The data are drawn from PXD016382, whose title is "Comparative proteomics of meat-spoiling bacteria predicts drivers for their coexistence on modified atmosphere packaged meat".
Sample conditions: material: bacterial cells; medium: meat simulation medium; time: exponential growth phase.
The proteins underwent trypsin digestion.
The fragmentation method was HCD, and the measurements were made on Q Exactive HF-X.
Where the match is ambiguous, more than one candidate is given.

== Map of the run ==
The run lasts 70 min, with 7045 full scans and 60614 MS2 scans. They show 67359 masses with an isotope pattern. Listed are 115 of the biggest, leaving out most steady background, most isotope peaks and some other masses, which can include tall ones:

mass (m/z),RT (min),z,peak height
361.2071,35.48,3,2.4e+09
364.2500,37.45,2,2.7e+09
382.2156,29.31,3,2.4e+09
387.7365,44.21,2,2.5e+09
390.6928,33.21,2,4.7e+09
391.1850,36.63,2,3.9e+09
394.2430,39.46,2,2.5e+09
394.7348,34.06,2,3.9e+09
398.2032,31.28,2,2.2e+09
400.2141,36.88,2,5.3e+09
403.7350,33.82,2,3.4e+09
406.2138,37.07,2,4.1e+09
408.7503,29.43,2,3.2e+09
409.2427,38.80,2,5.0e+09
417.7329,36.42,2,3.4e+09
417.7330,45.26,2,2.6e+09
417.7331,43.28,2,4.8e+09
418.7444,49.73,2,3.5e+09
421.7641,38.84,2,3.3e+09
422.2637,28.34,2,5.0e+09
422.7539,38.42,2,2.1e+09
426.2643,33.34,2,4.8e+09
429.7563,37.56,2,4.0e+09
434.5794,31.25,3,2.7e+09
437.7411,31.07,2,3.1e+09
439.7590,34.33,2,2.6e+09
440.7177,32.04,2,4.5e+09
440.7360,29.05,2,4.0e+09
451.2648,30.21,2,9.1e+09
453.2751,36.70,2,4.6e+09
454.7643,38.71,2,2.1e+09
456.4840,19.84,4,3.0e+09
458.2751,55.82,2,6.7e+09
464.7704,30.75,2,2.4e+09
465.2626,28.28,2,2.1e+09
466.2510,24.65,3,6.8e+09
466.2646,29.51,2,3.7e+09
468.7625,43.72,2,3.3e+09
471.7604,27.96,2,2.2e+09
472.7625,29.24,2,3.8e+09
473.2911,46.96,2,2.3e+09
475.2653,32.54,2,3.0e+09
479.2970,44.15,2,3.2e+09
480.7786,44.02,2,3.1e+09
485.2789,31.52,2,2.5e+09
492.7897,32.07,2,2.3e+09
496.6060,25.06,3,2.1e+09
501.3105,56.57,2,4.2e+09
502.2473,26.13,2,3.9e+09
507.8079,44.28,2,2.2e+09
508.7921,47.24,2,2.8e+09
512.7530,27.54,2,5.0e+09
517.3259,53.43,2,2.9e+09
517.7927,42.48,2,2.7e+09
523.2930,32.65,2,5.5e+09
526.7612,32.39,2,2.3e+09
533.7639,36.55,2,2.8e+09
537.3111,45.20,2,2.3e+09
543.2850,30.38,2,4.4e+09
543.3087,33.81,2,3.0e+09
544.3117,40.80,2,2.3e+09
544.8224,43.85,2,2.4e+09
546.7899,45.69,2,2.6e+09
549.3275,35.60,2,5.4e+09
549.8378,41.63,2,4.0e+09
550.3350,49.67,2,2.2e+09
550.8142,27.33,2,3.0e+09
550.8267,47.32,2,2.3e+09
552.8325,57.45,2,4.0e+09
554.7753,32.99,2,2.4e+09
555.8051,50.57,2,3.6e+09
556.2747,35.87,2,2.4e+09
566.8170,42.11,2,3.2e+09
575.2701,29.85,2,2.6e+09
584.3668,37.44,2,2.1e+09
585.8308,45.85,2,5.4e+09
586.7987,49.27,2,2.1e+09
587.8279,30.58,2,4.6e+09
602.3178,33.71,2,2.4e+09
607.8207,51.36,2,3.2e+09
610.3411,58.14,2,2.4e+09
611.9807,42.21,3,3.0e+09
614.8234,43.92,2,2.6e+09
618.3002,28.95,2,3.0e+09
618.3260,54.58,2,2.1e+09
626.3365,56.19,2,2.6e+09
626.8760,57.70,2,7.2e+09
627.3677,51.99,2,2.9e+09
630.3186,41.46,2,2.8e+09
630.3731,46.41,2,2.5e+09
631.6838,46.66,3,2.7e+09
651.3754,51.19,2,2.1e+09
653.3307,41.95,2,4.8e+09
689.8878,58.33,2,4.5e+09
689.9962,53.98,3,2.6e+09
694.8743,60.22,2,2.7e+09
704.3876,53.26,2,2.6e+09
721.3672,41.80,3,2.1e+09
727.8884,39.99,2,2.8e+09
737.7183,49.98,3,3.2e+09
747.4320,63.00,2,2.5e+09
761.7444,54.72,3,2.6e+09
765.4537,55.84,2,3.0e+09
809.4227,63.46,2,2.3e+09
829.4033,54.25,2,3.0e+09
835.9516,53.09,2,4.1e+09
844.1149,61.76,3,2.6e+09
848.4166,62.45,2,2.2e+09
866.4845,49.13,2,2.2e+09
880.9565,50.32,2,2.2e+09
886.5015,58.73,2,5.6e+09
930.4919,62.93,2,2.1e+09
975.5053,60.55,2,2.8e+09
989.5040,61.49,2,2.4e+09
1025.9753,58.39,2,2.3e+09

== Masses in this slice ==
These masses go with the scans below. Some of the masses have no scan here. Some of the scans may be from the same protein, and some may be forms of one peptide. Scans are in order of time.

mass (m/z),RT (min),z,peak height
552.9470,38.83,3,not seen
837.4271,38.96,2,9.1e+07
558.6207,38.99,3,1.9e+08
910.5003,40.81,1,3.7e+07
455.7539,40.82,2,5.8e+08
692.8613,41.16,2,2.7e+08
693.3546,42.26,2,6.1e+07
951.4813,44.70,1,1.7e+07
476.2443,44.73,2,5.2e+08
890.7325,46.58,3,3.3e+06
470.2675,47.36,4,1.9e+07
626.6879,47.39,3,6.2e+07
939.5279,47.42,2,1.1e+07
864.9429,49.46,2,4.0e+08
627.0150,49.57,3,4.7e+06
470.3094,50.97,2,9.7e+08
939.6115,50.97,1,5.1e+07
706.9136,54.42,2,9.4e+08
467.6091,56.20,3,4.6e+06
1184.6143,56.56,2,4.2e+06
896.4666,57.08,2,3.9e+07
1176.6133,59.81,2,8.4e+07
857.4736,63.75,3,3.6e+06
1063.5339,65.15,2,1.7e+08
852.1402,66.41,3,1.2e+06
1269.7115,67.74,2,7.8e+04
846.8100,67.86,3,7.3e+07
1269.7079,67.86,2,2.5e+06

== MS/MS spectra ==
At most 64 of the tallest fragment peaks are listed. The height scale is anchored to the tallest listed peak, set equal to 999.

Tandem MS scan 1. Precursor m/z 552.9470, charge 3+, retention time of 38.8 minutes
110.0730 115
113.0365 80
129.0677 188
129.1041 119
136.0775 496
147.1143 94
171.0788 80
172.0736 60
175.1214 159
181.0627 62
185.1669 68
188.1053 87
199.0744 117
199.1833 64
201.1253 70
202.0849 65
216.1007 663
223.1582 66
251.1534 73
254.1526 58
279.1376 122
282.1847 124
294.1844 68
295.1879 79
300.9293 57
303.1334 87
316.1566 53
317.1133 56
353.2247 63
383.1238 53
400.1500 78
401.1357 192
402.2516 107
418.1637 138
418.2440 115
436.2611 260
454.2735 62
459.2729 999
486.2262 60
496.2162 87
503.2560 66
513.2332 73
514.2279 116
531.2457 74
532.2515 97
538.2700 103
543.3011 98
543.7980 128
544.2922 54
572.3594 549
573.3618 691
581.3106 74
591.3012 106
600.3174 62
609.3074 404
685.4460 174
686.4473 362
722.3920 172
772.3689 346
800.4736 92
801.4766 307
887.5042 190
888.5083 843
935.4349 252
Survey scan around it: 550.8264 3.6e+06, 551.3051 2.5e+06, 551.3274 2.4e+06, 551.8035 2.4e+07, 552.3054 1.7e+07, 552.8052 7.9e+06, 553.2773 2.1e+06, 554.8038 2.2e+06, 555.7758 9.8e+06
Candidate peptides:
1. HIDTAAIYGN(-17.03)EASVGR (tentative, 40%)
2. other (tentative, 60%)
Peak labels:
mz,ion
136.0775,imm Y
609.3074,b6
772.3689,y8
935.4349,y9
722.3920,b7
175.1214,y1
418.2440,y4
110.0730,imm H
591.3012,b6-H2O
538.2700,b5
581.3106,a6
251.1534,b2
223.1582,a2
600.3174,y6-H2O

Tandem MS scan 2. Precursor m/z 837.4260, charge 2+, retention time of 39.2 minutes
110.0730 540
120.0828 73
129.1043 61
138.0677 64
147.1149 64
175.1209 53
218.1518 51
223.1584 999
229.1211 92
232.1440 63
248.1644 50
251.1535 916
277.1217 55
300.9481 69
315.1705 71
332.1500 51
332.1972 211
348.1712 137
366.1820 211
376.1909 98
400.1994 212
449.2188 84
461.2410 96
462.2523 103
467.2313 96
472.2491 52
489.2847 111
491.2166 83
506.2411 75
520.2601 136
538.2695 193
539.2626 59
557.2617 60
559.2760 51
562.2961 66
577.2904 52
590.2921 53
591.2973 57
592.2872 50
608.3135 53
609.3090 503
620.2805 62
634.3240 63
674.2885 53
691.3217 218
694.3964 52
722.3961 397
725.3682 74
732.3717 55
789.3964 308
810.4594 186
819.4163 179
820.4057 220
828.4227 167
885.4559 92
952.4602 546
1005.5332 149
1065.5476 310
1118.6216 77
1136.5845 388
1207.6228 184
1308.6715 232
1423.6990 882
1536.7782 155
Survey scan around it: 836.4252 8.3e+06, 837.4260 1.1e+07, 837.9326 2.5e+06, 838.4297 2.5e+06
Candidate peptides:
1. HIDTAAIYGNEASVGR (firm, 99%)
Peak labels:
mz,ion
223.1584,a2
251.1535,b2
1423.6990,y14
952.4602,y9
110.0730,imm H
609.3090,b6
722.3961,b7
1136.5845,y11
1065.5476,y10
789.3964,y8
1308.6715,y13
366.1820,b3
538.2695,b5
1207.6228,y12
828.4227,precursor-H2O(2+)
1536.7782,y15
348.1712,b3-H2O
520.2601,b5-H2O
489.2847,y5
467.2313,b4
229.1211,int(ID)
885.4559,b8
449.2188,b4-H2O
315.1705,int(ASVG)
232.1440,y2
591.2973,b6-H2O
732.3717,y7
175.1209,y1
694.3964,a7

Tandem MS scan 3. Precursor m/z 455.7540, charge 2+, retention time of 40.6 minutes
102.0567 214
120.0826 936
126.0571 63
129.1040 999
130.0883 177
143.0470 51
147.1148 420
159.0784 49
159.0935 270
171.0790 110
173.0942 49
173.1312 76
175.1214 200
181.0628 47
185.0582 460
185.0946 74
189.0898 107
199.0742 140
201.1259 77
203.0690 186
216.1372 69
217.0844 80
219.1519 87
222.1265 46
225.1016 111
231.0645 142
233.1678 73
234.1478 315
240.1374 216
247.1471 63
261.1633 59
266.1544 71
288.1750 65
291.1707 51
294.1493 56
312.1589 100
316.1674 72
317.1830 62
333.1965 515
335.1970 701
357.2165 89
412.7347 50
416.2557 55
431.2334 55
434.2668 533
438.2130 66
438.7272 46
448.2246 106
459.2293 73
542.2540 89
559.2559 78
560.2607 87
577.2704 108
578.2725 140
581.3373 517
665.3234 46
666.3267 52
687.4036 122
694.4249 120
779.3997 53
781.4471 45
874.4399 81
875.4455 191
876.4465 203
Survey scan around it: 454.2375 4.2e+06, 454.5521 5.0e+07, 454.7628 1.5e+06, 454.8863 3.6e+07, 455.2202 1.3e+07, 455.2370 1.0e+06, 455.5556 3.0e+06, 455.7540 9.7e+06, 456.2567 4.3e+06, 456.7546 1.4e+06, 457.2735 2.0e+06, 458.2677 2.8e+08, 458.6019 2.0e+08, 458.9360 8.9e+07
Candidate peptides:
1. ESLFVTSK (firm, 99%)
Peak labels:
mz,ion
129.1040,y1-H2O
120.0826,imm F
335.1970,y3
434.2668,y4
581.3373,y5
147.1148,y1
234.1478,y2
102.0567,a1
130.0883,y1-NH3
199.0742,b2-H2O
694.4249,y6
189.0898,a2
312.1589,b3-H2O
219.1519,int(FV-CO)
217.0844,b2
201.1259,int(SL)
173.1312,int(SL-CO)
459.2293,b4-H2O
233.1678,int(LF-CO)
216.1372,y2-H2O
247.1471,int(FV)
317.1830,y3-H2O
261.1633,int(LF)
416.2557,y4-H2O
291.1707,y5(2+)

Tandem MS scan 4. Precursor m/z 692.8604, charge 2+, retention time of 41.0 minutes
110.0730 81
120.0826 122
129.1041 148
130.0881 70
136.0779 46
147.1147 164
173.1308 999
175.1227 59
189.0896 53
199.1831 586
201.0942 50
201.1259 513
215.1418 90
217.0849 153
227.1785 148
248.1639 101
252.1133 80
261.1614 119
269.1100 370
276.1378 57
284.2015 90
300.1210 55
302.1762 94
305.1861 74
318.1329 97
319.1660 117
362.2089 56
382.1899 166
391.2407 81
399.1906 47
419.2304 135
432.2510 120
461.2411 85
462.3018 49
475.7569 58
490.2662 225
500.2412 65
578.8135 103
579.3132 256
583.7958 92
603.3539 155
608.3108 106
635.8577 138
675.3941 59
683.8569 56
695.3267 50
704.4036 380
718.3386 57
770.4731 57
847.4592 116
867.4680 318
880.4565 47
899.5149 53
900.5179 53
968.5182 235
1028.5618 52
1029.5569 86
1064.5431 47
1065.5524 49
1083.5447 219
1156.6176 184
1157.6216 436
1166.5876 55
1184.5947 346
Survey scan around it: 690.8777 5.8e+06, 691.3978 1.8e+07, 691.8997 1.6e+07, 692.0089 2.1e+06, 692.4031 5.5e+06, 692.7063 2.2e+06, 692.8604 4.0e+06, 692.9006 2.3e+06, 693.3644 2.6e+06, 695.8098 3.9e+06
Candidate peptides:
1. SLTDTYTLANGTK (firm, 99%)
Peak labels:
mz,ion
173.1308,a2
201.1259,b2
704.4036,y7
1184.5947,y11
867.4680,y8
968.5182,y9
490.2662,y5
1083.5447,y10
147.1147,y1
603.3539,y6
217.0849,int(TD)
129.1041,y1-H2O
419.2304,y4
248.1639,y2
318.1329,int(TDT)
302.1762,b3
583.7958,y11-H2O(2+)
215.1418,int(LT)
305.1861,y3
130.0881,y1-NH3
500.2412,b5-H2O
475.7569,y9-H2O(2+)
683.8569,precursor-H2O(2+)
1166.5876,y11-H2O
300.1210,int(TDT-H2O)
189.0896,int(TD-CO)
399.1906,b4-H2O
136.0779,imm Y

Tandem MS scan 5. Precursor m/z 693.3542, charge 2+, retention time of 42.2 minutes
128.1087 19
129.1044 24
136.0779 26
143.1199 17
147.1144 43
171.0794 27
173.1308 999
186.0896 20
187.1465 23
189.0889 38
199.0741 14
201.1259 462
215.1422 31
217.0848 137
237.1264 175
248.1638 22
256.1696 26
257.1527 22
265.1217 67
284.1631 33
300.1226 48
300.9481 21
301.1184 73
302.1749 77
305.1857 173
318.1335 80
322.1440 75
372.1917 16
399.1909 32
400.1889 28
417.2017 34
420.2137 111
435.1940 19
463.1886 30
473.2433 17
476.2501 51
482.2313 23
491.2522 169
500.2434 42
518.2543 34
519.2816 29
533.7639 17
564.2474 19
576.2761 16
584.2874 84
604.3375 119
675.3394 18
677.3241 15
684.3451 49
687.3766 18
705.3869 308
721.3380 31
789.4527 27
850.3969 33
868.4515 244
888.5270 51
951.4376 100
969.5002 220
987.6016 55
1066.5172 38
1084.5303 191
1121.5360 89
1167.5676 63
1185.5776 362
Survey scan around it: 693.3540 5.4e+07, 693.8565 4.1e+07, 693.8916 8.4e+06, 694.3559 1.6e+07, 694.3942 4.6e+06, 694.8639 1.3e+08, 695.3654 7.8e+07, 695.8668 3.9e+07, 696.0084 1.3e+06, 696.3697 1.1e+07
Compared with scan 4, this peptide measures about 0.99 Da heavier. Shared peaks include that scan's b2, b3, y1, y2 and y3. Moved by the same mass: that scan's y4 to 420.2137, y5 to 491.2522, y6 to 604.3375, y7 to 705.3869, y8 to 868.4515.
Candidate peptides:
1. SLTDTYTLAN(+0.98)GTK (firm, 99%)
Peak labels:
mz,ion
173.1308,a2
201.1259,b2
1185.5776,y11
705.3869,y7
868.4515,y8
969.5002,y9
1084.5303,y10
237.1264,int(TY-CO)
305.1857,y3
491.2522,y5
217.0848,int(TD)
604.3375,y6
420.2137,y4
584.2874,y11-H2O(2+)
318.1335,int(TDT)
302.1749,b3
265.1217,int(TY)
1167.5676,y11-H2O
476.2501,y9-H2O(2+)
684.3451,precursor-H2O(2+)
300.1226,int(TDT-H2O)
147.1144,y1
500.2434,b5-H2O
1066.5172,y10-H2O
189.0889,int(TD-CO)
417.2017,b4
518.2543,b5
284.1631,b3-H2O
399.1909,b4-H2O
215.1422,int(LT)
136.0779,imm Y
129.1044,y1-H2O
187.1465,int(LT-CO)
248.1638,y2
687.3766,y7-H2O
533.7639,y10-H2O(2+)
473.2433,y5-H2O
199.0741,int(TD-H2O)

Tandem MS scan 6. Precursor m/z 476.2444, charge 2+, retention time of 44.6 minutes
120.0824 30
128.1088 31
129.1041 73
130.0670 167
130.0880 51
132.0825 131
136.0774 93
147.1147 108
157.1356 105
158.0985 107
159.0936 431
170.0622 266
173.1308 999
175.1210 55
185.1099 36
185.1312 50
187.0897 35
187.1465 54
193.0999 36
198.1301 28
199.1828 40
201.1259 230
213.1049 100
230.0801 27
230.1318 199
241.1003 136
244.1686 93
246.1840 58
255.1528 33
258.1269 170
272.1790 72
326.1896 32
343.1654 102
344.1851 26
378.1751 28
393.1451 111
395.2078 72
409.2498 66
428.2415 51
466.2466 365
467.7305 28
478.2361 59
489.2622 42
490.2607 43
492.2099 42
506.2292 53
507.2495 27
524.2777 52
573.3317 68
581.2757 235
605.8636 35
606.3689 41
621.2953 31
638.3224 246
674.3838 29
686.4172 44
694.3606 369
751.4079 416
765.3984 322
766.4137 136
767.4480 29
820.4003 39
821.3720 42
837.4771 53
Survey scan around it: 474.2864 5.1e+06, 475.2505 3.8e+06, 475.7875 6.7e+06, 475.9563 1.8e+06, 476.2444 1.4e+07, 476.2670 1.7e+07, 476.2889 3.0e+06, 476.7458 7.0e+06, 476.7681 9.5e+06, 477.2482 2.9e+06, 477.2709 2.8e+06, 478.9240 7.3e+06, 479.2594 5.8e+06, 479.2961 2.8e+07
Candidate peptides:
1. WALDAGYR (firm, 99%)
Peak labels:
mz,ion
159.0936,imm W
694.3606,y6
466.2466,y4
765.3984,y7
581.2757,y5
230.1318,a2
258.1269,b2
136.0774,imm Y
395.2078,y3
175.1210,y1
467.7305,precursor-NH3(2+)

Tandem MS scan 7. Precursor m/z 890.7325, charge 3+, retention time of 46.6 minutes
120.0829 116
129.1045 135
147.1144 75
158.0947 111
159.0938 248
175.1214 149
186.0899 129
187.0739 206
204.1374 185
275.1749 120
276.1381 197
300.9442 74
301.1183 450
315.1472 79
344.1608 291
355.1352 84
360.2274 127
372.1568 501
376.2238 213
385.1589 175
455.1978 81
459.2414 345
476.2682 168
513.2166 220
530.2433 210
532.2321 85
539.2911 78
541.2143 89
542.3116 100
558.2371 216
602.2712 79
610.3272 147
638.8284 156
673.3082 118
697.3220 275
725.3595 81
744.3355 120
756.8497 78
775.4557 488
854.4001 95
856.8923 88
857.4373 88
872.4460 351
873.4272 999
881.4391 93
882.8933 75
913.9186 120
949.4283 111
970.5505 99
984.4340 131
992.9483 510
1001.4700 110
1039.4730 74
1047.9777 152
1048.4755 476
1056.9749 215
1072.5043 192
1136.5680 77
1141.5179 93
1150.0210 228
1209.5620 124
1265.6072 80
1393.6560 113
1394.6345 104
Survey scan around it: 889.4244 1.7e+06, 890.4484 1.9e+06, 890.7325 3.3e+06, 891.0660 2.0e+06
Candidate peptides:
1. GENAWQSANAETW(+15.99)HAFEDAYTAGK (fair, 75%)
2. other (speculative, 25%)
Peak labels:
mz,ion
992.9483,y18(2+)
372.1568,b4
1048.4755,y19-NH3(2+)
301.1183,b3
344.1608,a4
697.3220,y12-H2O(2+)
159.0938,imm W
1150.0210,y20(2+)
558.2371,b5
1056.9749,y19(2+)
376.2238,y4
530.2433,a5
187.0739,b2
1072.5043,y10
204.1374,y2
1047.9777,y19-H2O(2+)
610.3272,y6
129.1045,y1-H2O
984.4340,y9-NH3
186.0899,int(NA)
1209.5620,y11
913.9186,y16(2+)
275.1749,y3
120.0829,imm F
158.0947,int(NA-CO)
949.4283,y17(2+)
1001.4700,y9
854.4001,y8
1141.5179,y20-NH3(2+)
541.2143,b5-NH3
856.8923,y15(2+)
725.3595,y7
315.1472,int(WQ)
756.8497,y13(2+)
539.2911,y5
147.1144,y1

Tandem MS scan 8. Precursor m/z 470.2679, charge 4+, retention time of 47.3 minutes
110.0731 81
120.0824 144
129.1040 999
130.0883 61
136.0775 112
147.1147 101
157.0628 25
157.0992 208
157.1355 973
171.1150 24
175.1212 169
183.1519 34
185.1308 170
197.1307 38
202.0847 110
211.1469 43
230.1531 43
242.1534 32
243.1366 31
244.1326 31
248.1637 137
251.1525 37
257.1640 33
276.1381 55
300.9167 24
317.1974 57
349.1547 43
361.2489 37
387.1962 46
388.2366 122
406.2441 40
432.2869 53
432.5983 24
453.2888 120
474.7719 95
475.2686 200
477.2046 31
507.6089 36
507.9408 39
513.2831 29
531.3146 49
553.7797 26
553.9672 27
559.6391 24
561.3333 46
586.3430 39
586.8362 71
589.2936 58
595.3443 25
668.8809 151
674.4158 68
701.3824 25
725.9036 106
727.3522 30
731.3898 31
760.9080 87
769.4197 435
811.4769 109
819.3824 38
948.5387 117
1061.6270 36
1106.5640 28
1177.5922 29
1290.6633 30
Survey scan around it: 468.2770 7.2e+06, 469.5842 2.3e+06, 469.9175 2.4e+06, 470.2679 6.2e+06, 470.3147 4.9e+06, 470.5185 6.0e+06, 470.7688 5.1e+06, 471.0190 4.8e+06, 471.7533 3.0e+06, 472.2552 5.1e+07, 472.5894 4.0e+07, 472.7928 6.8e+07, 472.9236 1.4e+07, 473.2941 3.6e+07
Candidate peptides:
1. AIGVSNFQIHHLEALTK (firm, 99%)
Peak labels:
mz,ion
129.1040,y1-H2O
157.1355,a2
769.4197,y13(2+)
157.0992,int(GV)
185.1308,b2
668.8809,y11(2+)
120.0824,imm F
248.1637,y2
948.5387,y8
202.0847,int(SN)
811.4769,y7
725.9036,y12(2+)
147.1147,y1
474.7719,y8(2+)
760.9080,y13-NH3(2+)
110.0731,imm H
586.8362,y10-NH3(2+)
674.4158,y6
130.0883,y1-NH3
276.1381,int(FQ)
432.2869,y4
531.3146,y9(2+)
561.3333,y5
349.1547,int(SNF)
230.1531,y2-H2O
406.2441,y7(2+)
586.3430,y10-H2O(2+)
361.2489,y3
251.1525,int(IH)
1061.6270,y9
242.1534,b3
243.1366,int(LE)
244.1326,int(GVS)
513.2831,y13(3+)
595.3443,y10(2+)
171.1150,int(IG)

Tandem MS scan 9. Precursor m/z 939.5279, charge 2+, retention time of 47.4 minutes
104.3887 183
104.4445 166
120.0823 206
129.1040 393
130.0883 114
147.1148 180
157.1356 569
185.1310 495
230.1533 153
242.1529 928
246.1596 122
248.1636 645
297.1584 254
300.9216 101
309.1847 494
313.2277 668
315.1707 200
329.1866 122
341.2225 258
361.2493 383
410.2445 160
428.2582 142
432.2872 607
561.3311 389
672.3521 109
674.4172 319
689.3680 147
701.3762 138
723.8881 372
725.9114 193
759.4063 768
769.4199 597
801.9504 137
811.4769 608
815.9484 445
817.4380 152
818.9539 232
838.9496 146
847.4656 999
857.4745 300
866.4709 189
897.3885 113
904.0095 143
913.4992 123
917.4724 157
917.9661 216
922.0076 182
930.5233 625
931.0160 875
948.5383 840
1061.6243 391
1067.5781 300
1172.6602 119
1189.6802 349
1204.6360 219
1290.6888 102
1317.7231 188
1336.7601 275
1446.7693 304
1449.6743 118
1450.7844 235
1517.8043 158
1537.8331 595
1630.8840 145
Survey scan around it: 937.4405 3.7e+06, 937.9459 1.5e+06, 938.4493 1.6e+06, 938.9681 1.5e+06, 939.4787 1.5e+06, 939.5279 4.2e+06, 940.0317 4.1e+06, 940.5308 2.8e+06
Same neutral mass as scan 8, at another charge and at about the same time. Recurring here: scan 8's y3, y4, y5, y6, y7, y8, y9 and y13(2+).
Candidate peptides:
1. AIGVSNFQIHHLEALTK (firm, 99%)
Peak labels:
mz,ion
847.4656,y15(2+)
242.1529,b3
931.0160,precursor-NH3(2+)
948.5383,y8
759.4063,b14(2+)
313.2277,a4
248.1636,y2
930.5233,precursor-H2O(2+)
811.4769,y7
432.2872,y4
769.4199,y13(2+)
1537.8331,y13
157.1356,a2
185.1310,b2
815.9484,b15(2+)
129.1040,y1-H2O
1061.6243,y9
561.3311,y5
361.2493,y3
723.8881,b13(2+)
1189.6802,y10
674.4172,y6
1446.7693,b13
857.4745,b16-H2O(2+)
1067.5781,b10
1336.7601,y11
341.2225,b4
818.9539,y14(2+)
1204.6360,b11
120.0823,imm F
866.4709,b16(2+)
1317.7231,b12
147.1148,y1
410.2445,b5-H2O
1517.8043,b14
230.1533,y2-H2O
817.4380,b8
689.3680,b7
838.9496,y15-NH3(2+)
1630.8840,b15
904.0095,y16(2+)
428.2582,b5
1172.6602,y10-NH3
130.0883,y1-NH3

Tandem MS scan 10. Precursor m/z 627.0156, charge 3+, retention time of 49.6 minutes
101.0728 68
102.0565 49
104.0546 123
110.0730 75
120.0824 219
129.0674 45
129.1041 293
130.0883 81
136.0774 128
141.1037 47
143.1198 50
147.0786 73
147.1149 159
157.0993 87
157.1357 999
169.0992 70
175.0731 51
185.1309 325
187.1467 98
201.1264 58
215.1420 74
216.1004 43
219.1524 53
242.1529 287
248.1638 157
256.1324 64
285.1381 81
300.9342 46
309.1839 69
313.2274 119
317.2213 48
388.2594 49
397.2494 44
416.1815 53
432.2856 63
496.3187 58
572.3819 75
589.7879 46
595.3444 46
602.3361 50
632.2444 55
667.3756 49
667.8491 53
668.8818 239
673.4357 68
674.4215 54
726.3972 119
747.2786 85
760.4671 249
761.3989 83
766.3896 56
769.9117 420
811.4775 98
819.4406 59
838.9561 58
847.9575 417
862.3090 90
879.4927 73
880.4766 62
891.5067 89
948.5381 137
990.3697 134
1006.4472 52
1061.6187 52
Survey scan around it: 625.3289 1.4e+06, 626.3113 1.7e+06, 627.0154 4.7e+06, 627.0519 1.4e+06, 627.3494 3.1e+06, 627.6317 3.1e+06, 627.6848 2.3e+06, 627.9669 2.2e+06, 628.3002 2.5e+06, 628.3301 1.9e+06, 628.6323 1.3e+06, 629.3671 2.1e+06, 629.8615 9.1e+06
Relative to scan 8, this peptide measures about 0.98 Da heavier. Shared peaks include that scan's y2, y4, y6, y7, y8, y9, y10(2+) and y11(2+). Shifted by that mass, divided by the ion's charge: that scan's y12(2+) to 726.3972, y13(2+) to 769.9117.
Candidate peptides:
1. AIGVSN(+0.98)FQIHHLEALTK (firm, 99%)
Peak labels:
mz,ion
157.1357,a2
769.9117,y13(2+)
847.9575,y15(2+)
185.1309,b2
129.1041,y1-H2O
242.1529,b3
668.8818,y11(2+)
120.0824,imm F
147.1149,y1
248.1638,y2
948.5381,y8
726.3972,y12(2+)
187.1467,int(LT-CO)
811.4775,y7
157.0993,int(GV)
761.3989,y13-NH3(2+)
130.0883,y1-NH3
110.0730,imm H
215.1420,int(LT)
101.0728,imm Q
432.2856,y4
819.4406,y14(2+)
838.9561,y15-H2O(2+)
674.4215,y6
1061.6187,y9
102.0565,imm E
595.3444,y10(2+)

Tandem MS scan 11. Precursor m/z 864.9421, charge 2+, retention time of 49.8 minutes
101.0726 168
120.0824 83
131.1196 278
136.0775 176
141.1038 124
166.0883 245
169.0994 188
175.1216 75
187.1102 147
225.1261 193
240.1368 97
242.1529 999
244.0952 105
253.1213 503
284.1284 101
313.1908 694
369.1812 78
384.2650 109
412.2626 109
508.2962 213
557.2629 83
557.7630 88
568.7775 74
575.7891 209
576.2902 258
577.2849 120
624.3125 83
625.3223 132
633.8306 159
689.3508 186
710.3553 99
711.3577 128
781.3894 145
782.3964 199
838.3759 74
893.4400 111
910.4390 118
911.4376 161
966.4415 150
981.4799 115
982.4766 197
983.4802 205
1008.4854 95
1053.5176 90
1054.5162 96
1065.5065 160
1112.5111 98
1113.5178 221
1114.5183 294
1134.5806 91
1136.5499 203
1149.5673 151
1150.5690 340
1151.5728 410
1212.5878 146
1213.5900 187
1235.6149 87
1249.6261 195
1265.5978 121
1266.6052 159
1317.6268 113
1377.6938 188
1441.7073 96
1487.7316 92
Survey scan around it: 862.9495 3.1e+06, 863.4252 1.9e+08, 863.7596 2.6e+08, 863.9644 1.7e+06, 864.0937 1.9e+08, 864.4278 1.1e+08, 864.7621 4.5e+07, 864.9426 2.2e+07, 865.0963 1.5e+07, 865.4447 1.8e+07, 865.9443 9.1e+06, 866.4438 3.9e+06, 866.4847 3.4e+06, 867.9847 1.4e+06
Candidate peptides:
1. LQAVGELHTNADQVSF (firm, 99%)
Peak labels:
mz,ion
242.1529,b2
313.1908,b3
253.1213,y2
166.0883,y1
782.3964,b15(2+)
1249.6261,b12
225.1261,b2-NH3
169.0994,int(VS-H2O)
1377.6938,b13
689.3508,b13(2+)
101.0726,imm Q
187.1102,int(VS)
625.3223,b12(2+)
1317.6268,y12
412.2626,b4
384.2650,a4
244.0952,int(DQ)
1487.7316,y14
557.7630,y10-NH3(2+)
120.0824,imm F

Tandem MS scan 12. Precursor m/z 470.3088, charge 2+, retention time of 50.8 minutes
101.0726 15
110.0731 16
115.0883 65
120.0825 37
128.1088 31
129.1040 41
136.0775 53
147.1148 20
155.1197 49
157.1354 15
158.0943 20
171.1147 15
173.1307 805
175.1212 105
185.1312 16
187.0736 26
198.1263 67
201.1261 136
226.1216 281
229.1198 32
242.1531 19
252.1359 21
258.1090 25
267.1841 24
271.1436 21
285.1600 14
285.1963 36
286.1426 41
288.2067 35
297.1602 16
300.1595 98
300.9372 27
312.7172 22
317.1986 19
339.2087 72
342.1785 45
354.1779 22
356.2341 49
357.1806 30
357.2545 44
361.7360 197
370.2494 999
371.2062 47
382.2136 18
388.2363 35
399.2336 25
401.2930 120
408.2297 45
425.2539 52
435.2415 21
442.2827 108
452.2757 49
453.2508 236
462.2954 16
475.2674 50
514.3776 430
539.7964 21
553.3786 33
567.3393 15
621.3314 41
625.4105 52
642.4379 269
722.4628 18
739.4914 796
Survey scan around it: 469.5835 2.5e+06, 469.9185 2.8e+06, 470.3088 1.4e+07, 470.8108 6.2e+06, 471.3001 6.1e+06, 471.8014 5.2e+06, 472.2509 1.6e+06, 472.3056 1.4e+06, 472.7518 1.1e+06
Candidate peptides:
1. SIPQILIR (firm, 99%)
Peak labels:
mz,ion
370.2494,y6(2+)
173.1307,a2
739.4914,y6
514.3776,y4
226.1216,int(PQ)
642.4379,y5
361.7360,y6-NH3(2+)
201.1261,b2
401.2930,y3
175.1212,y1
339.2087,int(IPQ)
198.1263,int(PQ-CO)
625.4105,y5-NH3
408.2297,b4-H2O
288.2067,y2
158.0943,y1-NH3
242.1531,int(QI)
722.4628,y6-NH3
101.0726,imm Q

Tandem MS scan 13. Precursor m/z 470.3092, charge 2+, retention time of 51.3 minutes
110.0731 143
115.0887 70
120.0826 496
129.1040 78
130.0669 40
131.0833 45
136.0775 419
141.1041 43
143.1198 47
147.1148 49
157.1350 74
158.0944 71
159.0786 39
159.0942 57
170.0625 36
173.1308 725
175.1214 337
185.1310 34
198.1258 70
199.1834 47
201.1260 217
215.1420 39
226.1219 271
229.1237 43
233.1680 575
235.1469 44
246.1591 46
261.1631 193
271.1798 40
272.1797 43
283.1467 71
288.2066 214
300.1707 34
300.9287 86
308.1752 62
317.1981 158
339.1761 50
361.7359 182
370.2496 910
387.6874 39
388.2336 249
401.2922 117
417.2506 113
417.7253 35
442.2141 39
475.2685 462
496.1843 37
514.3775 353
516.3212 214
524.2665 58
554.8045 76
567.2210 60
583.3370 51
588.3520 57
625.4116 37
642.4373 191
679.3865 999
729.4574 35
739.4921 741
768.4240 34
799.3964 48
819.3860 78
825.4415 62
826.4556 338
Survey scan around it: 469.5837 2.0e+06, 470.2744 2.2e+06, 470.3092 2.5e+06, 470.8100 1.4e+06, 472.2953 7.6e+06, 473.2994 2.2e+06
The same precursor as scan 12 and at about the same time. Recurring here: scan 12's b2, y1, y2, y3, y4, y5, y6 and y6(2+).
Candidate peptides:
1. SIPQILIR (firm, 99%)
Peak labels:
mz,ion
370.2496,y6(2+)
739.4921,y6
173.1308,a2
514.3775,y4
175.1214,y1
201.1260,b2
288.2066,y2
642.4373,y5
361.7359,y6-NH3(2+)
401.2922,y3
158.0944,y1-NH3
271.1798,y2-NH3
625.4116,y5-NH3

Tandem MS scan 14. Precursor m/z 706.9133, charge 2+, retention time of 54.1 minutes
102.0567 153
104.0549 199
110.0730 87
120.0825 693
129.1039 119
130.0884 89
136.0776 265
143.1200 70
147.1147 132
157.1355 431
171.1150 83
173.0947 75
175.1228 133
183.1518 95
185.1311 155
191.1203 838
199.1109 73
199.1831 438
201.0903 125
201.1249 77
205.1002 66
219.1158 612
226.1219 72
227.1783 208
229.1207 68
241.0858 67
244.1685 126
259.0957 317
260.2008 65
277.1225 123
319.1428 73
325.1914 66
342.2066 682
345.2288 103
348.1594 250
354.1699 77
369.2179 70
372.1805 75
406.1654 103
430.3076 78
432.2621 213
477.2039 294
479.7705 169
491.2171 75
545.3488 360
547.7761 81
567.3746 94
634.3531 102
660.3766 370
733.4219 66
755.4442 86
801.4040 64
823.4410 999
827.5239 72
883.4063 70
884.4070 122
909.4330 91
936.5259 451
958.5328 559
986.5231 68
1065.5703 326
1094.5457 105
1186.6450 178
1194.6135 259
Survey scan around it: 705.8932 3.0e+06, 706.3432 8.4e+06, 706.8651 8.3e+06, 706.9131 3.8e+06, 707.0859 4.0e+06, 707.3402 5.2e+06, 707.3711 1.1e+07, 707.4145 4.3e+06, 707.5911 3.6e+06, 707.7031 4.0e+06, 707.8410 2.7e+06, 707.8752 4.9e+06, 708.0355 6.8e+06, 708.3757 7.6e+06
Candidate peptides:
1. LIDLPQVSSLAEK (firm, 99%)
Peak labels:
mz,ion
342.2066,b3
958.5328,y9
199.1831,a2
227.1783,b2
1186.6450,y11
479.7705,y9(2+)
102.0567,imm E
147.1147,y1
129.1039,y1-H2O
634.3531,y6
130.0884,y1-NH3
325.1914,int(PQV)
733.4219,y7

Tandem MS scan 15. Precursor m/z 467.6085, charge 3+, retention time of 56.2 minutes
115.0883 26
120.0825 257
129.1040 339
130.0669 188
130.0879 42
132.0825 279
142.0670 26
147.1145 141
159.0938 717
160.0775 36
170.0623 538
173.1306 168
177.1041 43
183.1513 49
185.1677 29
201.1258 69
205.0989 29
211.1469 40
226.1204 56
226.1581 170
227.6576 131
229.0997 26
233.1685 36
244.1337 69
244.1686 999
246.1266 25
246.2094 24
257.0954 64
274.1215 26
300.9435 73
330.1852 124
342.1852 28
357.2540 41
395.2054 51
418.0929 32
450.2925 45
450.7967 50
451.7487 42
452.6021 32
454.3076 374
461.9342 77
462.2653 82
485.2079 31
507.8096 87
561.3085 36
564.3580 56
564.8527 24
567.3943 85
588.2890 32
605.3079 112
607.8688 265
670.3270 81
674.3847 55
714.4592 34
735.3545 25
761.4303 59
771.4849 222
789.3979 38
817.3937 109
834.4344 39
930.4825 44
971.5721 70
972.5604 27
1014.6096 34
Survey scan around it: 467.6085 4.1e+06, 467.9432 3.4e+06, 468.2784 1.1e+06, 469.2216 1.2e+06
Candidate peptides:
1. WSLDKGFLPLPK (firm, 99%)
Peak labels:
mz,ion
244.1686,y2
159.0938,imm W
454.3076,y4
129.1040,y1-H2O
607.8688,y11(2+)
120.0825,imm F
771.4849,y7
226.1581,y2-H2O
173.1306,int(SL-CO)
147.1145,y1
227.6576,y4(2+)
817.3937,b7-NH3
507.8096,y9(2+)
567.3943,y5
462.2653,precursor-NH3(3+)+i
670.3270,b6-NH3
461.9342,precursor-NH3(3+)
201.1258,int(SL)
244.1337,int(DK)
450.7967,y8(2+)+i
183.1513,int(LP-CO)
450.2925,y8(2+)
930.4825,b8-NH3
177.1041,int(GF-CO)
130.0879,y1-NH3
357.2540,y3
211.1469,int(LP)
714.4592,y6
1014.6096,y9
205.0989,int(GF)
274.1215,b2
246.1266,a2

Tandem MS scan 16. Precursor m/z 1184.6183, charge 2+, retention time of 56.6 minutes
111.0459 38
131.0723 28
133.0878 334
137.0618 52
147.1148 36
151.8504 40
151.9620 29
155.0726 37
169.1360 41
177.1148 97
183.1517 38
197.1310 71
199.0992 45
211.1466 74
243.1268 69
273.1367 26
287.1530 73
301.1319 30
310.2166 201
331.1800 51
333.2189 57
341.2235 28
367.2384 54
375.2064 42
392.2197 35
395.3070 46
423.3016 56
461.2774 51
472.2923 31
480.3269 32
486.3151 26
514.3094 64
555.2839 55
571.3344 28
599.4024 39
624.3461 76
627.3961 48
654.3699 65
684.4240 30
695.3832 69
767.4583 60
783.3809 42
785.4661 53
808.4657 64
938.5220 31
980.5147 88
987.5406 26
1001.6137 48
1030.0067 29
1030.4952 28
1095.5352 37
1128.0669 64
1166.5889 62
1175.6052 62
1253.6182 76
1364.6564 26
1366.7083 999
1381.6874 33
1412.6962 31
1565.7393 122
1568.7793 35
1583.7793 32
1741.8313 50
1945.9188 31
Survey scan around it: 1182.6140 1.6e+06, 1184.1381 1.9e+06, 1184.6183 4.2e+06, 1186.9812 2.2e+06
Candidate peptides:
1. IPVLGFGTW(+15.99)QSADGDIAYQSVK (good, 90%)
Peak labels:
mz,ion
310.2166,b3
1565.7393,y14-H2O
980.5147,y9
1253.6182,y12
624.3461,y5
211.1466,b2
695.3832,y6
808.4657,y7
1128.0669,y21(2+)
514.3094,int(PVLGF)
1166.5889,y11
1175.6052,precursor-H2O(2+)
767.4583,b8-H2O
333.2189,y3
423.3016,b4
367.2384,int(PVLG)
785.4661,b8
461.2774,y4
1741.8313,y16
627.3961,b6
395.3070,a4
375.2064,int(LGFG)
783.3809,y14-H2O(2+)
599.4024,a6
183.1517,a2
1095.5352,y10
147.1148,y1
1381.6874,y13
480.3269,b5
1945.9188,y18
684.4240,b7
1030.0067,y19(2+)
571.3344,int(PVLGFG)
1364.6564,y13-NH3
987.5406,b9

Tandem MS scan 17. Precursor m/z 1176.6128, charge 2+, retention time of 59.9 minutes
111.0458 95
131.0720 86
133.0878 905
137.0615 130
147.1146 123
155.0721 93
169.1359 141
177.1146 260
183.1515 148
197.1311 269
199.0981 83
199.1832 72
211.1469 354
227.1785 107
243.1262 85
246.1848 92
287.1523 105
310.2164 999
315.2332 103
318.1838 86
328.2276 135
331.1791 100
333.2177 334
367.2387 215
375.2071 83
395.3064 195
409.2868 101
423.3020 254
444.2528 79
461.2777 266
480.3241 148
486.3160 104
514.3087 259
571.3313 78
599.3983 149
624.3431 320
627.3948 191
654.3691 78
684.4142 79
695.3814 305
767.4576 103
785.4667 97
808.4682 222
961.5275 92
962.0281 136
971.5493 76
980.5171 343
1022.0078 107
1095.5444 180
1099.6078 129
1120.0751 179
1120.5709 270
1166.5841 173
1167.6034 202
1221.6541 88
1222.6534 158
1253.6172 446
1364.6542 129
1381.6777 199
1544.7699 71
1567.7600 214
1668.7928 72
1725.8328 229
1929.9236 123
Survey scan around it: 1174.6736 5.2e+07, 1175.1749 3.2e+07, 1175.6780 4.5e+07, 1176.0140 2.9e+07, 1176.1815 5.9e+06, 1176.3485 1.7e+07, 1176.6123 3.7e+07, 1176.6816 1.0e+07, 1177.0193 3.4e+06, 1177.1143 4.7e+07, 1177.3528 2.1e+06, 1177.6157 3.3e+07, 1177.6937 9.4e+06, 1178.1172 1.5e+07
Compared with scan 16, this peptide measures about 16.01 Da lighter. Recurring here: that scan's y5, y6, y7, y9, y10, y11, y12 and y13. Moved by the same mass, divided by the ion's charge: scan 16's b9 to 971.5493, y16 to 1725.8328, y18 to 1929.9236, y19(2+) to 1022.0078, y21(2+) to 1120.0751.
Candidate peptides:
1. IPVLGFGTWQSADGDIAYQSVK (firm, 99%)
Peak labels:
mz,ion
310.2164,b3
1253.6172,y12
211.1469,b2
980.5171,y9
333.2177,y3
624.3431,y5
695.3814,y6
1120.5709,y21(2+)+i
197.1311,int(PV)
461.2777,y4
514.3087,int(PVLGF)
423.3020,b4
1725.8328,y16
808.4682,y7
367.2387,int(PVLG)
1567.7600,y14
1167.6034,precursor-H2O(2+)
1381.6777,y13
395.3064,a4
627.3948,b6
1095.5444,y10
1120.0751,y21(2+)
1166.5841,y11
599.3983,a6
183.1515,a2
480.3241,b5
169.1359,int(PV-CO)
1099.6078,b10
1364.6542,y13-NH3
1929.9236,y18
147.1146,y1
1022.0078,y19(2+)
767.4576,b8-H2O
785.4667,b8
246.1848,y2
318.1838,int(LGF)
375.2071,int(LGFG)
444.2528,y4-NH3
684.4142,b7
571.3313,int(PVLGFG)
971.5493,b9
1544.7699,b15

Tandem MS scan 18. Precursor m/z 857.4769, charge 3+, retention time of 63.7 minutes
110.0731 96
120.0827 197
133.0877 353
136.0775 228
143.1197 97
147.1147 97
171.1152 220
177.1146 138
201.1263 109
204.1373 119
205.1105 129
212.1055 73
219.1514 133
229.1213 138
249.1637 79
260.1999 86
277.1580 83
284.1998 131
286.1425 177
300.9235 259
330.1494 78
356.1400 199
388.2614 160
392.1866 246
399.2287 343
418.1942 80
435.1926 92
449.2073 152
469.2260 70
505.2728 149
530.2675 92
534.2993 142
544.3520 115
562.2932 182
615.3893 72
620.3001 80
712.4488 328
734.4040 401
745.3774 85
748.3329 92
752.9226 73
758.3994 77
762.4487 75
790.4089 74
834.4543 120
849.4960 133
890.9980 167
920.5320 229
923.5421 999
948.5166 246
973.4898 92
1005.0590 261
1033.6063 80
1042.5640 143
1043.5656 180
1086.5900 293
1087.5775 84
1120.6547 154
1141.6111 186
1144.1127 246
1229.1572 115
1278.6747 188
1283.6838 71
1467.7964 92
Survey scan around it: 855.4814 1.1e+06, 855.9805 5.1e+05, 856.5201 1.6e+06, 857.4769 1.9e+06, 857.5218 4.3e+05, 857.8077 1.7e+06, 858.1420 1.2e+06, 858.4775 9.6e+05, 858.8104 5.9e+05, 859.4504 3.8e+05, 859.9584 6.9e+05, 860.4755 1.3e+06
Candidate peptides:
1. LGLDYLDLYLIHW(+31.99)PNPAGVQIK (good, 90%)
Peak labels:
mz,ion
923.5421,y9
399.2287,b4
712.4488,y7
1086.5900,y18(2+)
1005.0590,y17(2+)
392.1866,int(LDY)
948.5166,y16(2+)
1144.1127,y19(2+)
136.0775,imm Y
171.1152,b2
356.1400,int(HW(+31.99))
1278.6747,y11
1141.6111,y10
562.2932,b5
286.1425,int(GLD)
890.9980,y15(2+)
388.2614,y3
449.2073,int(GLDY)
505.2728,int(LDYL)
534.2993,a5
229.1213,int(LD)
284.1998,b3
834.4543,y14(2+)
1229.1572,y21(2+)
544.3520,y5
201.1263,int(LD-CO)
147.1147,y1
143.1197,a2
110.0731,imm H
260.1999,y2
277.1580,int(YL)
249.1637,int(YL-CO)
790.4089,b7
212.1055,int(PN)
752.9226,y13(2+)
615.3893,y6
469.2260,int(IHW(+31.99))

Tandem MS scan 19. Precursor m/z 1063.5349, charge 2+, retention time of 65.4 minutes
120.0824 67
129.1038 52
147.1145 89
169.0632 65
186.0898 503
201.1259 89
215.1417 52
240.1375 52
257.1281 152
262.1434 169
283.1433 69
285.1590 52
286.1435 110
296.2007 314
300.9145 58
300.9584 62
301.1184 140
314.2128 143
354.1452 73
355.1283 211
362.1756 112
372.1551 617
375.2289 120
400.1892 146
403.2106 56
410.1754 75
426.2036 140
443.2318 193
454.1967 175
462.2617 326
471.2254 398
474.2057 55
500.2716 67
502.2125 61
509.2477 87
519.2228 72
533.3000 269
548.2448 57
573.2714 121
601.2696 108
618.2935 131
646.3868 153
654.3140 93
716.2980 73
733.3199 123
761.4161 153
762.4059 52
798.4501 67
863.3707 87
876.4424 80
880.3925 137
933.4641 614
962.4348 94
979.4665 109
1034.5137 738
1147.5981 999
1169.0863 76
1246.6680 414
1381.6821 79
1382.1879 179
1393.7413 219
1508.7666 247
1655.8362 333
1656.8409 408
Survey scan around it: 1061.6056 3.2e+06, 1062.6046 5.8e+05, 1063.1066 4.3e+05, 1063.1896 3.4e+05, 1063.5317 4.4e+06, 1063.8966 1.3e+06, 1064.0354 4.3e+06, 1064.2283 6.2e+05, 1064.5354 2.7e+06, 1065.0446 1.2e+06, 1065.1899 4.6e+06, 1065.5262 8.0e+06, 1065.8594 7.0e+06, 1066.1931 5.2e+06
Candidate peptides:
1. ANADVFDFVLTGDDIASLDK (firm, 99%)
Peak labels:
mz,ion
1147.5981,y11
1034.5137,y10
372.1551,b4
933.4641,y9
186.0898,b2
1246.6680,y12
1656.8409,y15+i
471.2254,b5
1655.8362,y15
462.2617,y4
296.2007,int(VLT-H2O)
533.3000,y5
1508.7666,y14
1393.7413,y13
355.1283,b4-NH3
443.2318,a5
454.1967,b5-NH3
262.1434,y2
646.3868,y6
761.4161,y7
257.1281,b3
400.1892,int(NADV)
314.2128,int(VLT)
301.1184,int(NAD)
880.3925,b8
618.2935,b6
733.3199,b7
375.2289,y3
362.1756,int(DVF)
286.1435,int(ADV)
979.4665,b9
601.2696,b6-NH3
962.4348,b9-NH3
201.1259,int(SL)
147.1145,y1
863.3707,b8-NH3
509.2477,y10-NH3(2+)
876.4424,y8
410.1754,int(FDF)
354.1452,b4-H2O
716.2980,b7-NH3
120.0824,imm F
169.0632,b2-NH3
129.1038,y1-H2O
215.1417,int(LT)

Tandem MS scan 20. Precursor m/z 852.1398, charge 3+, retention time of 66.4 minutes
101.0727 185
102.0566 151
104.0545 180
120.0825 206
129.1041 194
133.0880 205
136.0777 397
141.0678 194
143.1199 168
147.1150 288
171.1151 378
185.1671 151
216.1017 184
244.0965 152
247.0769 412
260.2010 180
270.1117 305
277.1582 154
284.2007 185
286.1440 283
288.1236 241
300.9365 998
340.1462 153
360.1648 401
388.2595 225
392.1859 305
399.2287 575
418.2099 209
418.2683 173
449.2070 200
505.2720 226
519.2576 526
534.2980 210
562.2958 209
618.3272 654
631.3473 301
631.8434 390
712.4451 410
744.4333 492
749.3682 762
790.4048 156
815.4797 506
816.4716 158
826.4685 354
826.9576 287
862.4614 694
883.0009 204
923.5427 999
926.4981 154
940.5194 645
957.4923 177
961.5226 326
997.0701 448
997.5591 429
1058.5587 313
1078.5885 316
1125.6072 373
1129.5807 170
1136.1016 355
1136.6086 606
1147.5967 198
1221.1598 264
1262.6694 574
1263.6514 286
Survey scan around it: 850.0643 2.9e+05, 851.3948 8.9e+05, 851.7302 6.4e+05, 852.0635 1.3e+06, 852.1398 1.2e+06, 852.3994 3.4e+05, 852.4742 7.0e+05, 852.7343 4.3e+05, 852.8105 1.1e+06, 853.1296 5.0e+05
Compared with scan 18, the neutral mass is about 16.01 Da lighter. Shared peaks include scan 18's b4, b5, b7, y1, y2, y3, y7 and y9. Moved by the same mass, divided by the ion's charge: that scan's y10 to 1125.6072, y11 to 1262.6694, y15(2+) to 883.0009, y16(2+) to 940.5194, y17(2+) to 997.0701.
Candidate peptides:
1. LGLDYLDLYLIHW(+15.99)PNPAGVQIK (good, 90%)
Peak labels:
mz,ion
923.5427,y9
940.5194,y16(2+)
1136.6086,y19(2+)+i
399.2287,b4
1262.6694,y11
997.0701,y17(2+)
712.4451,y7
136.0777,imm Y
631.8434,y11(2+)
171.1151,b2
1125.6072,y10
1136.1016,y19(2+)
826.4685,y14(2+)
961.5226,b16-H2O(2+)
1078.5885,y18(2+)
392.1859,int(LDY)
147.1150,y1
286.1440,int(GLD)
1221.1598,y21(2+)
505.2720,int(LDYL)
388.2595,y3
534.2980,a5
562.2958,b5
883.0009,y15(2+)
449.2070,int(GLDY)
129.1041,y1-H2O
101.0727,imm Q
284.2007,b3
260.2010,y2
143.1199,a2
790.4048,b7

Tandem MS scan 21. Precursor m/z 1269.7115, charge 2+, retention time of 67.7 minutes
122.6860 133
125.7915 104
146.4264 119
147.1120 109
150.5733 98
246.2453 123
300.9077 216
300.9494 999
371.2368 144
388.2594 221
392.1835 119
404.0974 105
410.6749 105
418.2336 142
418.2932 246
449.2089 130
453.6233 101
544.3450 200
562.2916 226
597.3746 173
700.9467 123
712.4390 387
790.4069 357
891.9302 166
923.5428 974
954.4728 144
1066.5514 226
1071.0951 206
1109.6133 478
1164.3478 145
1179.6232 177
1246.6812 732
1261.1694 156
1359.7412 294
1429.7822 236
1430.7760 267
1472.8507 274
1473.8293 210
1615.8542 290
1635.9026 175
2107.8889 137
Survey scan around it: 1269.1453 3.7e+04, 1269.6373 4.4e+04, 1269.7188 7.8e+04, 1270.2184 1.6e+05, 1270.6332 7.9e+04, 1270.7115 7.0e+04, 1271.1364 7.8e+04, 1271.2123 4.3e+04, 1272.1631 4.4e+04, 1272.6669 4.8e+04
Relative to scan 20, the neutral mass is about 15.99 Da lighter. Shared peaks include scan 20's b5, b7, y1, y3, y7 and y9. Shifted by that mass: scan 20's y10 to 1109.6133, y11 to 1246.6812.
Candidate peptides:
1. LGLDYLDLYLIHWPNPAGVQIK (firm, 99%)
Peak labels:
mz,ion
923.5428,y9
1246.6812,y11
1109.6133,y10
712.4390,y7
790.4069,b7
1359.7412,y12
1615.8542,b13
1472.8507,y13
1430.7760,b12+i
1429.7822,b12
1066.5514,b9
562.2916,b5
388.2594,y3
544.3450,y5
1179.6232,b10
1635.9026,y14
1261.1694,precursor-NH3(2+)
371.2368,y3-NH3
449.2089,int(GLDY)
392.1835,int(LDY)
147.1120,y1

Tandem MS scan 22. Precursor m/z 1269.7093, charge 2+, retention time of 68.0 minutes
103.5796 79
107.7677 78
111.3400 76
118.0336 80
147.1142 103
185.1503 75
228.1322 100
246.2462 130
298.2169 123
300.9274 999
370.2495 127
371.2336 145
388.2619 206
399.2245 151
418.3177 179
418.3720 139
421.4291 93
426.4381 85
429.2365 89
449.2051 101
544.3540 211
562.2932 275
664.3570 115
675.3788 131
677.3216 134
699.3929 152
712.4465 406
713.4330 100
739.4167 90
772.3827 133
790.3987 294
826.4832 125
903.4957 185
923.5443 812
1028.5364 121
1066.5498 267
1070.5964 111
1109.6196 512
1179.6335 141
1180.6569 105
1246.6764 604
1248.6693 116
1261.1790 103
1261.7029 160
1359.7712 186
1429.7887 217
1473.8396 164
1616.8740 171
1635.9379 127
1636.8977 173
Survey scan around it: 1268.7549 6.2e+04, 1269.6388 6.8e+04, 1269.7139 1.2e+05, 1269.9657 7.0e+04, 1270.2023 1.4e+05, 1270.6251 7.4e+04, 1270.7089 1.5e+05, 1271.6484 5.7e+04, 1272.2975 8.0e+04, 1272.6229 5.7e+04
Same precursor as scan 21 and at about the same time. Recurring here: scan 21's y3, y5, y7, y9, y10, y11, y12 and y14.
Candidate peptides:
1. LGLDYLDLYLIHWPNPAGVQIK (firm, 99%)
Peak labels:
mz,ion
923.5443,y9
1246.6764,y11
1109.6196,y10
712.4465,y7
790.3987,b7
562.2932,b5
1066.5498,b9
1429.7887,b12
544.3540,y5
388.2619,y3
1359.7712,y12
903.4957,b8
399.2245,b4
371.2336,y3-NH3
1179.6335,b10
772.3827,b7-H2O
675.3788,b6
1635.9379,y14
370.2495,y3-H2O
826.4832,y8
1070.5964,y18(2+)
1261.1790,precursor-NH3(2+)
147.1142,y1
449.2051,int(GLDY)

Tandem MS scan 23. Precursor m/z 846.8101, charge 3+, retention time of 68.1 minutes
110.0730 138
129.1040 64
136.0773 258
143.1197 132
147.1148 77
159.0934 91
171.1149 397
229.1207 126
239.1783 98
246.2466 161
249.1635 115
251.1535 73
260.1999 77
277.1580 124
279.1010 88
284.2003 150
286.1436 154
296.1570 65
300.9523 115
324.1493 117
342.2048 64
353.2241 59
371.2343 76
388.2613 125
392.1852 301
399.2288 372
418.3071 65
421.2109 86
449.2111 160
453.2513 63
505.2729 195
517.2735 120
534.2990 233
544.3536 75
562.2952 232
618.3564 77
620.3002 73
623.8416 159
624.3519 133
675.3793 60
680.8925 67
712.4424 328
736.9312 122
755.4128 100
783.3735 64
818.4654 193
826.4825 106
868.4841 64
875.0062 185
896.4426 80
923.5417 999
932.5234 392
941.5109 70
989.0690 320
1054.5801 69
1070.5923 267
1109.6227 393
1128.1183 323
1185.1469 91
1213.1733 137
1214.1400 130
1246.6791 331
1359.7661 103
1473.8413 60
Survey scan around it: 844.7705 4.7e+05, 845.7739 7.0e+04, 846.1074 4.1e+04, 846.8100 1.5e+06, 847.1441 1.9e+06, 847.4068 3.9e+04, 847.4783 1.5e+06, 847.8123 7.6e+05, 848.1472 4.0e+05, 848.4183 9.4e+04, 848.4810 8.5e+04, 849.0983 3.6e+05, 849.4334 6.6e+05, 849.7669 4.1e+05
Same neutral mass as scan 21, at another charge and at about the same time. Shared peaks include that scan's y1, y3, y5, y7, y9, y10, y11 and y12.
Candidate peptides:
1. LGLDYLDLYLIHWPNPAGVQIK (firm, 99%)
Peak labels:
mz,ion
923.5417,y9
171.1149,b2
1109.6227,y10
932.5234,y16(2+)
399.2288,b4
1246.6791,y11
712.4424,y7
1128.1183,y19(2+)
989.0690,y17(2+)
392.1852,int(LDY)
1070.5923,y18(2+)
136.0773,imm Y
534.2990,a5
562.2952,b5
505.2729,int(LDYL)
818.4654,y14(2+)
875.0062,y15(2+)
449.2111,int(GLDY)
623.8416,y11(2+)
286.1436,int(GLD)
284.2003,b3
110.0730,imm H
1213.1733,y21(2+)
143.1197,a2
229.1207,int(LD)
388.2613,y3
277.1580,int(YL)
736.9312,y13(2+)
324.1493,int(HW)
249.1635,int(YL-CO)
826.4825,y8
1359.7661,y12
159.0934,imm W
279.1010,int(DY)
260.1999,y2
147.1148,y1
371.2343,y3-NH3
544.3536,y5
251.1535,int(IH)
296.1570,int(HW-CO)
342.2048,int(LDL)
129.1040,y1-H2O
453.2513,int(PAGVQ)
675.3793,b6

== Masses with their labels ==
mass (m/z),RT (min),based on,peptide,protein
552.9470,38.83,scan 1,HIDTAAIYGN(-17.03)EASVGR (only a guess),"Aldo/keto reductase (A0A9Q3SY42), if the peptide is right"
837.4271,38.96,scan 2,HIDTAAIYGNEASVGR,Aldo/keto reductase (A0A9Q3SY42)
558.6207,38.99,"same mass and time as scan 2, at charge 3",HIDTAAIYGNEASVGR,Aldo/keto reductase (A0A9Q3SY42)
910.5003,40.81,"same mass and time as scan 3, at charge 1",ESLFVTSK,Aldo/keto reductase (A0A9Q3SY42)
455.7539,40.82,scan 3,ESLFVTSK,Aldo/keto reductase (A0A9Q3SY42)
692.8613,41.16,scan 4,SLTDTYTLANGTK,Aldo/keto reductase (A0A9Q3SY42)
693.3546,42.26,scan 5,SLTDTYTLAN(+0.98)GTK,Aldo/keto reductase (A0A9Q3SY42)
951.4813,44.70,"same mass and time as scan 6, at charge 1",WALDAGYR,Aldo/keto reductase (A0A9Q3SY42)
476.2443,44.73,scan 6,WALDAGYR,Aldo/keto reductase (A0A9Q3SY42)
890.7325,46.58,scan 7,GENAWQSANAETW(+15.99)HAFEDAYTAGK (uncertain),"Aldo/keto reductase (A0A9Q3SY42), if the peptide is right"
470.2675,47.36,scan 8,AIGVSNFQIHHLEALTK,Aldo/keto reductase (A0A9Q3SY42)
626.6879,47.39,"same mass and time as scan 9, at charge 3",AIGVSNFQIHHLEALTK,Aldo/keto reductase (A0A9Q3SY42)
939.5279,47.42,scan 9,AIGVSNFQIHHLEALTK,Aldo/keto reductase (A0A9Q3SY42)
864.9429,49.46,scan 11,LQAVGELHTNADQVSF,Aldo/keto reductase (A0A9Q3SY42)
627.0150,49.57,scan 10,AIGVSN(+0.98)FQIHHLEALTK,Aldo/keto reductase (A0A9Q3SY42)
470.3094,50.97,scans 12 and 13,SIPQILIR,Aldo/keto reductase (A0A9Q3SY42)
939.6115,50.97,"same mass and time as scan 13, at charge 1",SIPQILIR,Aldo/keto reductase (A0A9Q3SY42)
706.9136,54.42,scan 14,LIDLPQVSSLAEK,Aldo/keto reductase (A0A9Q3SY42)
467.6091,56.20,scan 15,WSLDKGFLPLPK,Aldo/keto reductase (A0A9Q3SY42)
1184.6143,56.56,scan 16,IPVLGFGTW(+15.99)QSADGDIAYQSVK,Aldo/keto reductase (A0A9Q3SY42)
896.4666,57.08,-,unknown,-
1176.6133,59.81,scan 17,IPVLGFGTWQSADGDIAYQSVK,Aldo/keto reductase (A0A9Q3SY42)
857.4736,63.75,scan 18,LGLDYLDLYLIHW(+31.99)PNPAGVQIK,Aldo/keto reductase (A0A9Q3SY42)
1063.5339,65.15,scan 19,ANADVFDFVLTGDDIASLDK,Aldo/keto reductase (A0A9Q3SY42)
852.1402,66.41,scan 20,LGLDYLDLYLIHW(+15.99)PNPAGVQIK,Aldo/keto reductase (A0A9Q3SY42)
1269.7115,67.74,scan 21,LGLDYLDLYLIHWPNPAGVQIK,Aldo/keto reductase (A0A9Q3SY42)
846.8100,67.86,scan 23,LGLDYLDLYLIHWPNPAGVQIK,Aldo/keto reductase (A0A9Q3SY42)
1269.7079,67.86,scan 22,LGLDYLDLYLIHWPNPAGVQIK,Aldo/keto reductase (A0A9Q3SY42)

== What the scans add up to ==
- Scans 2, 3, 4, 5, 6, 8, 9, 10, 11, 12, 13, 14, 15, 16, 17, 18, 19, 20, 21, 22 and 23: 12 peptides of Aldo/keto reductase (C122C_1713, A0A9Q3SY42). These scans cover residues 2-60, 70-77, 99-120, 147-163, 207-219, 223-242 and 251-286 of its 286 residues. Scans 1 and 7 may belong here too.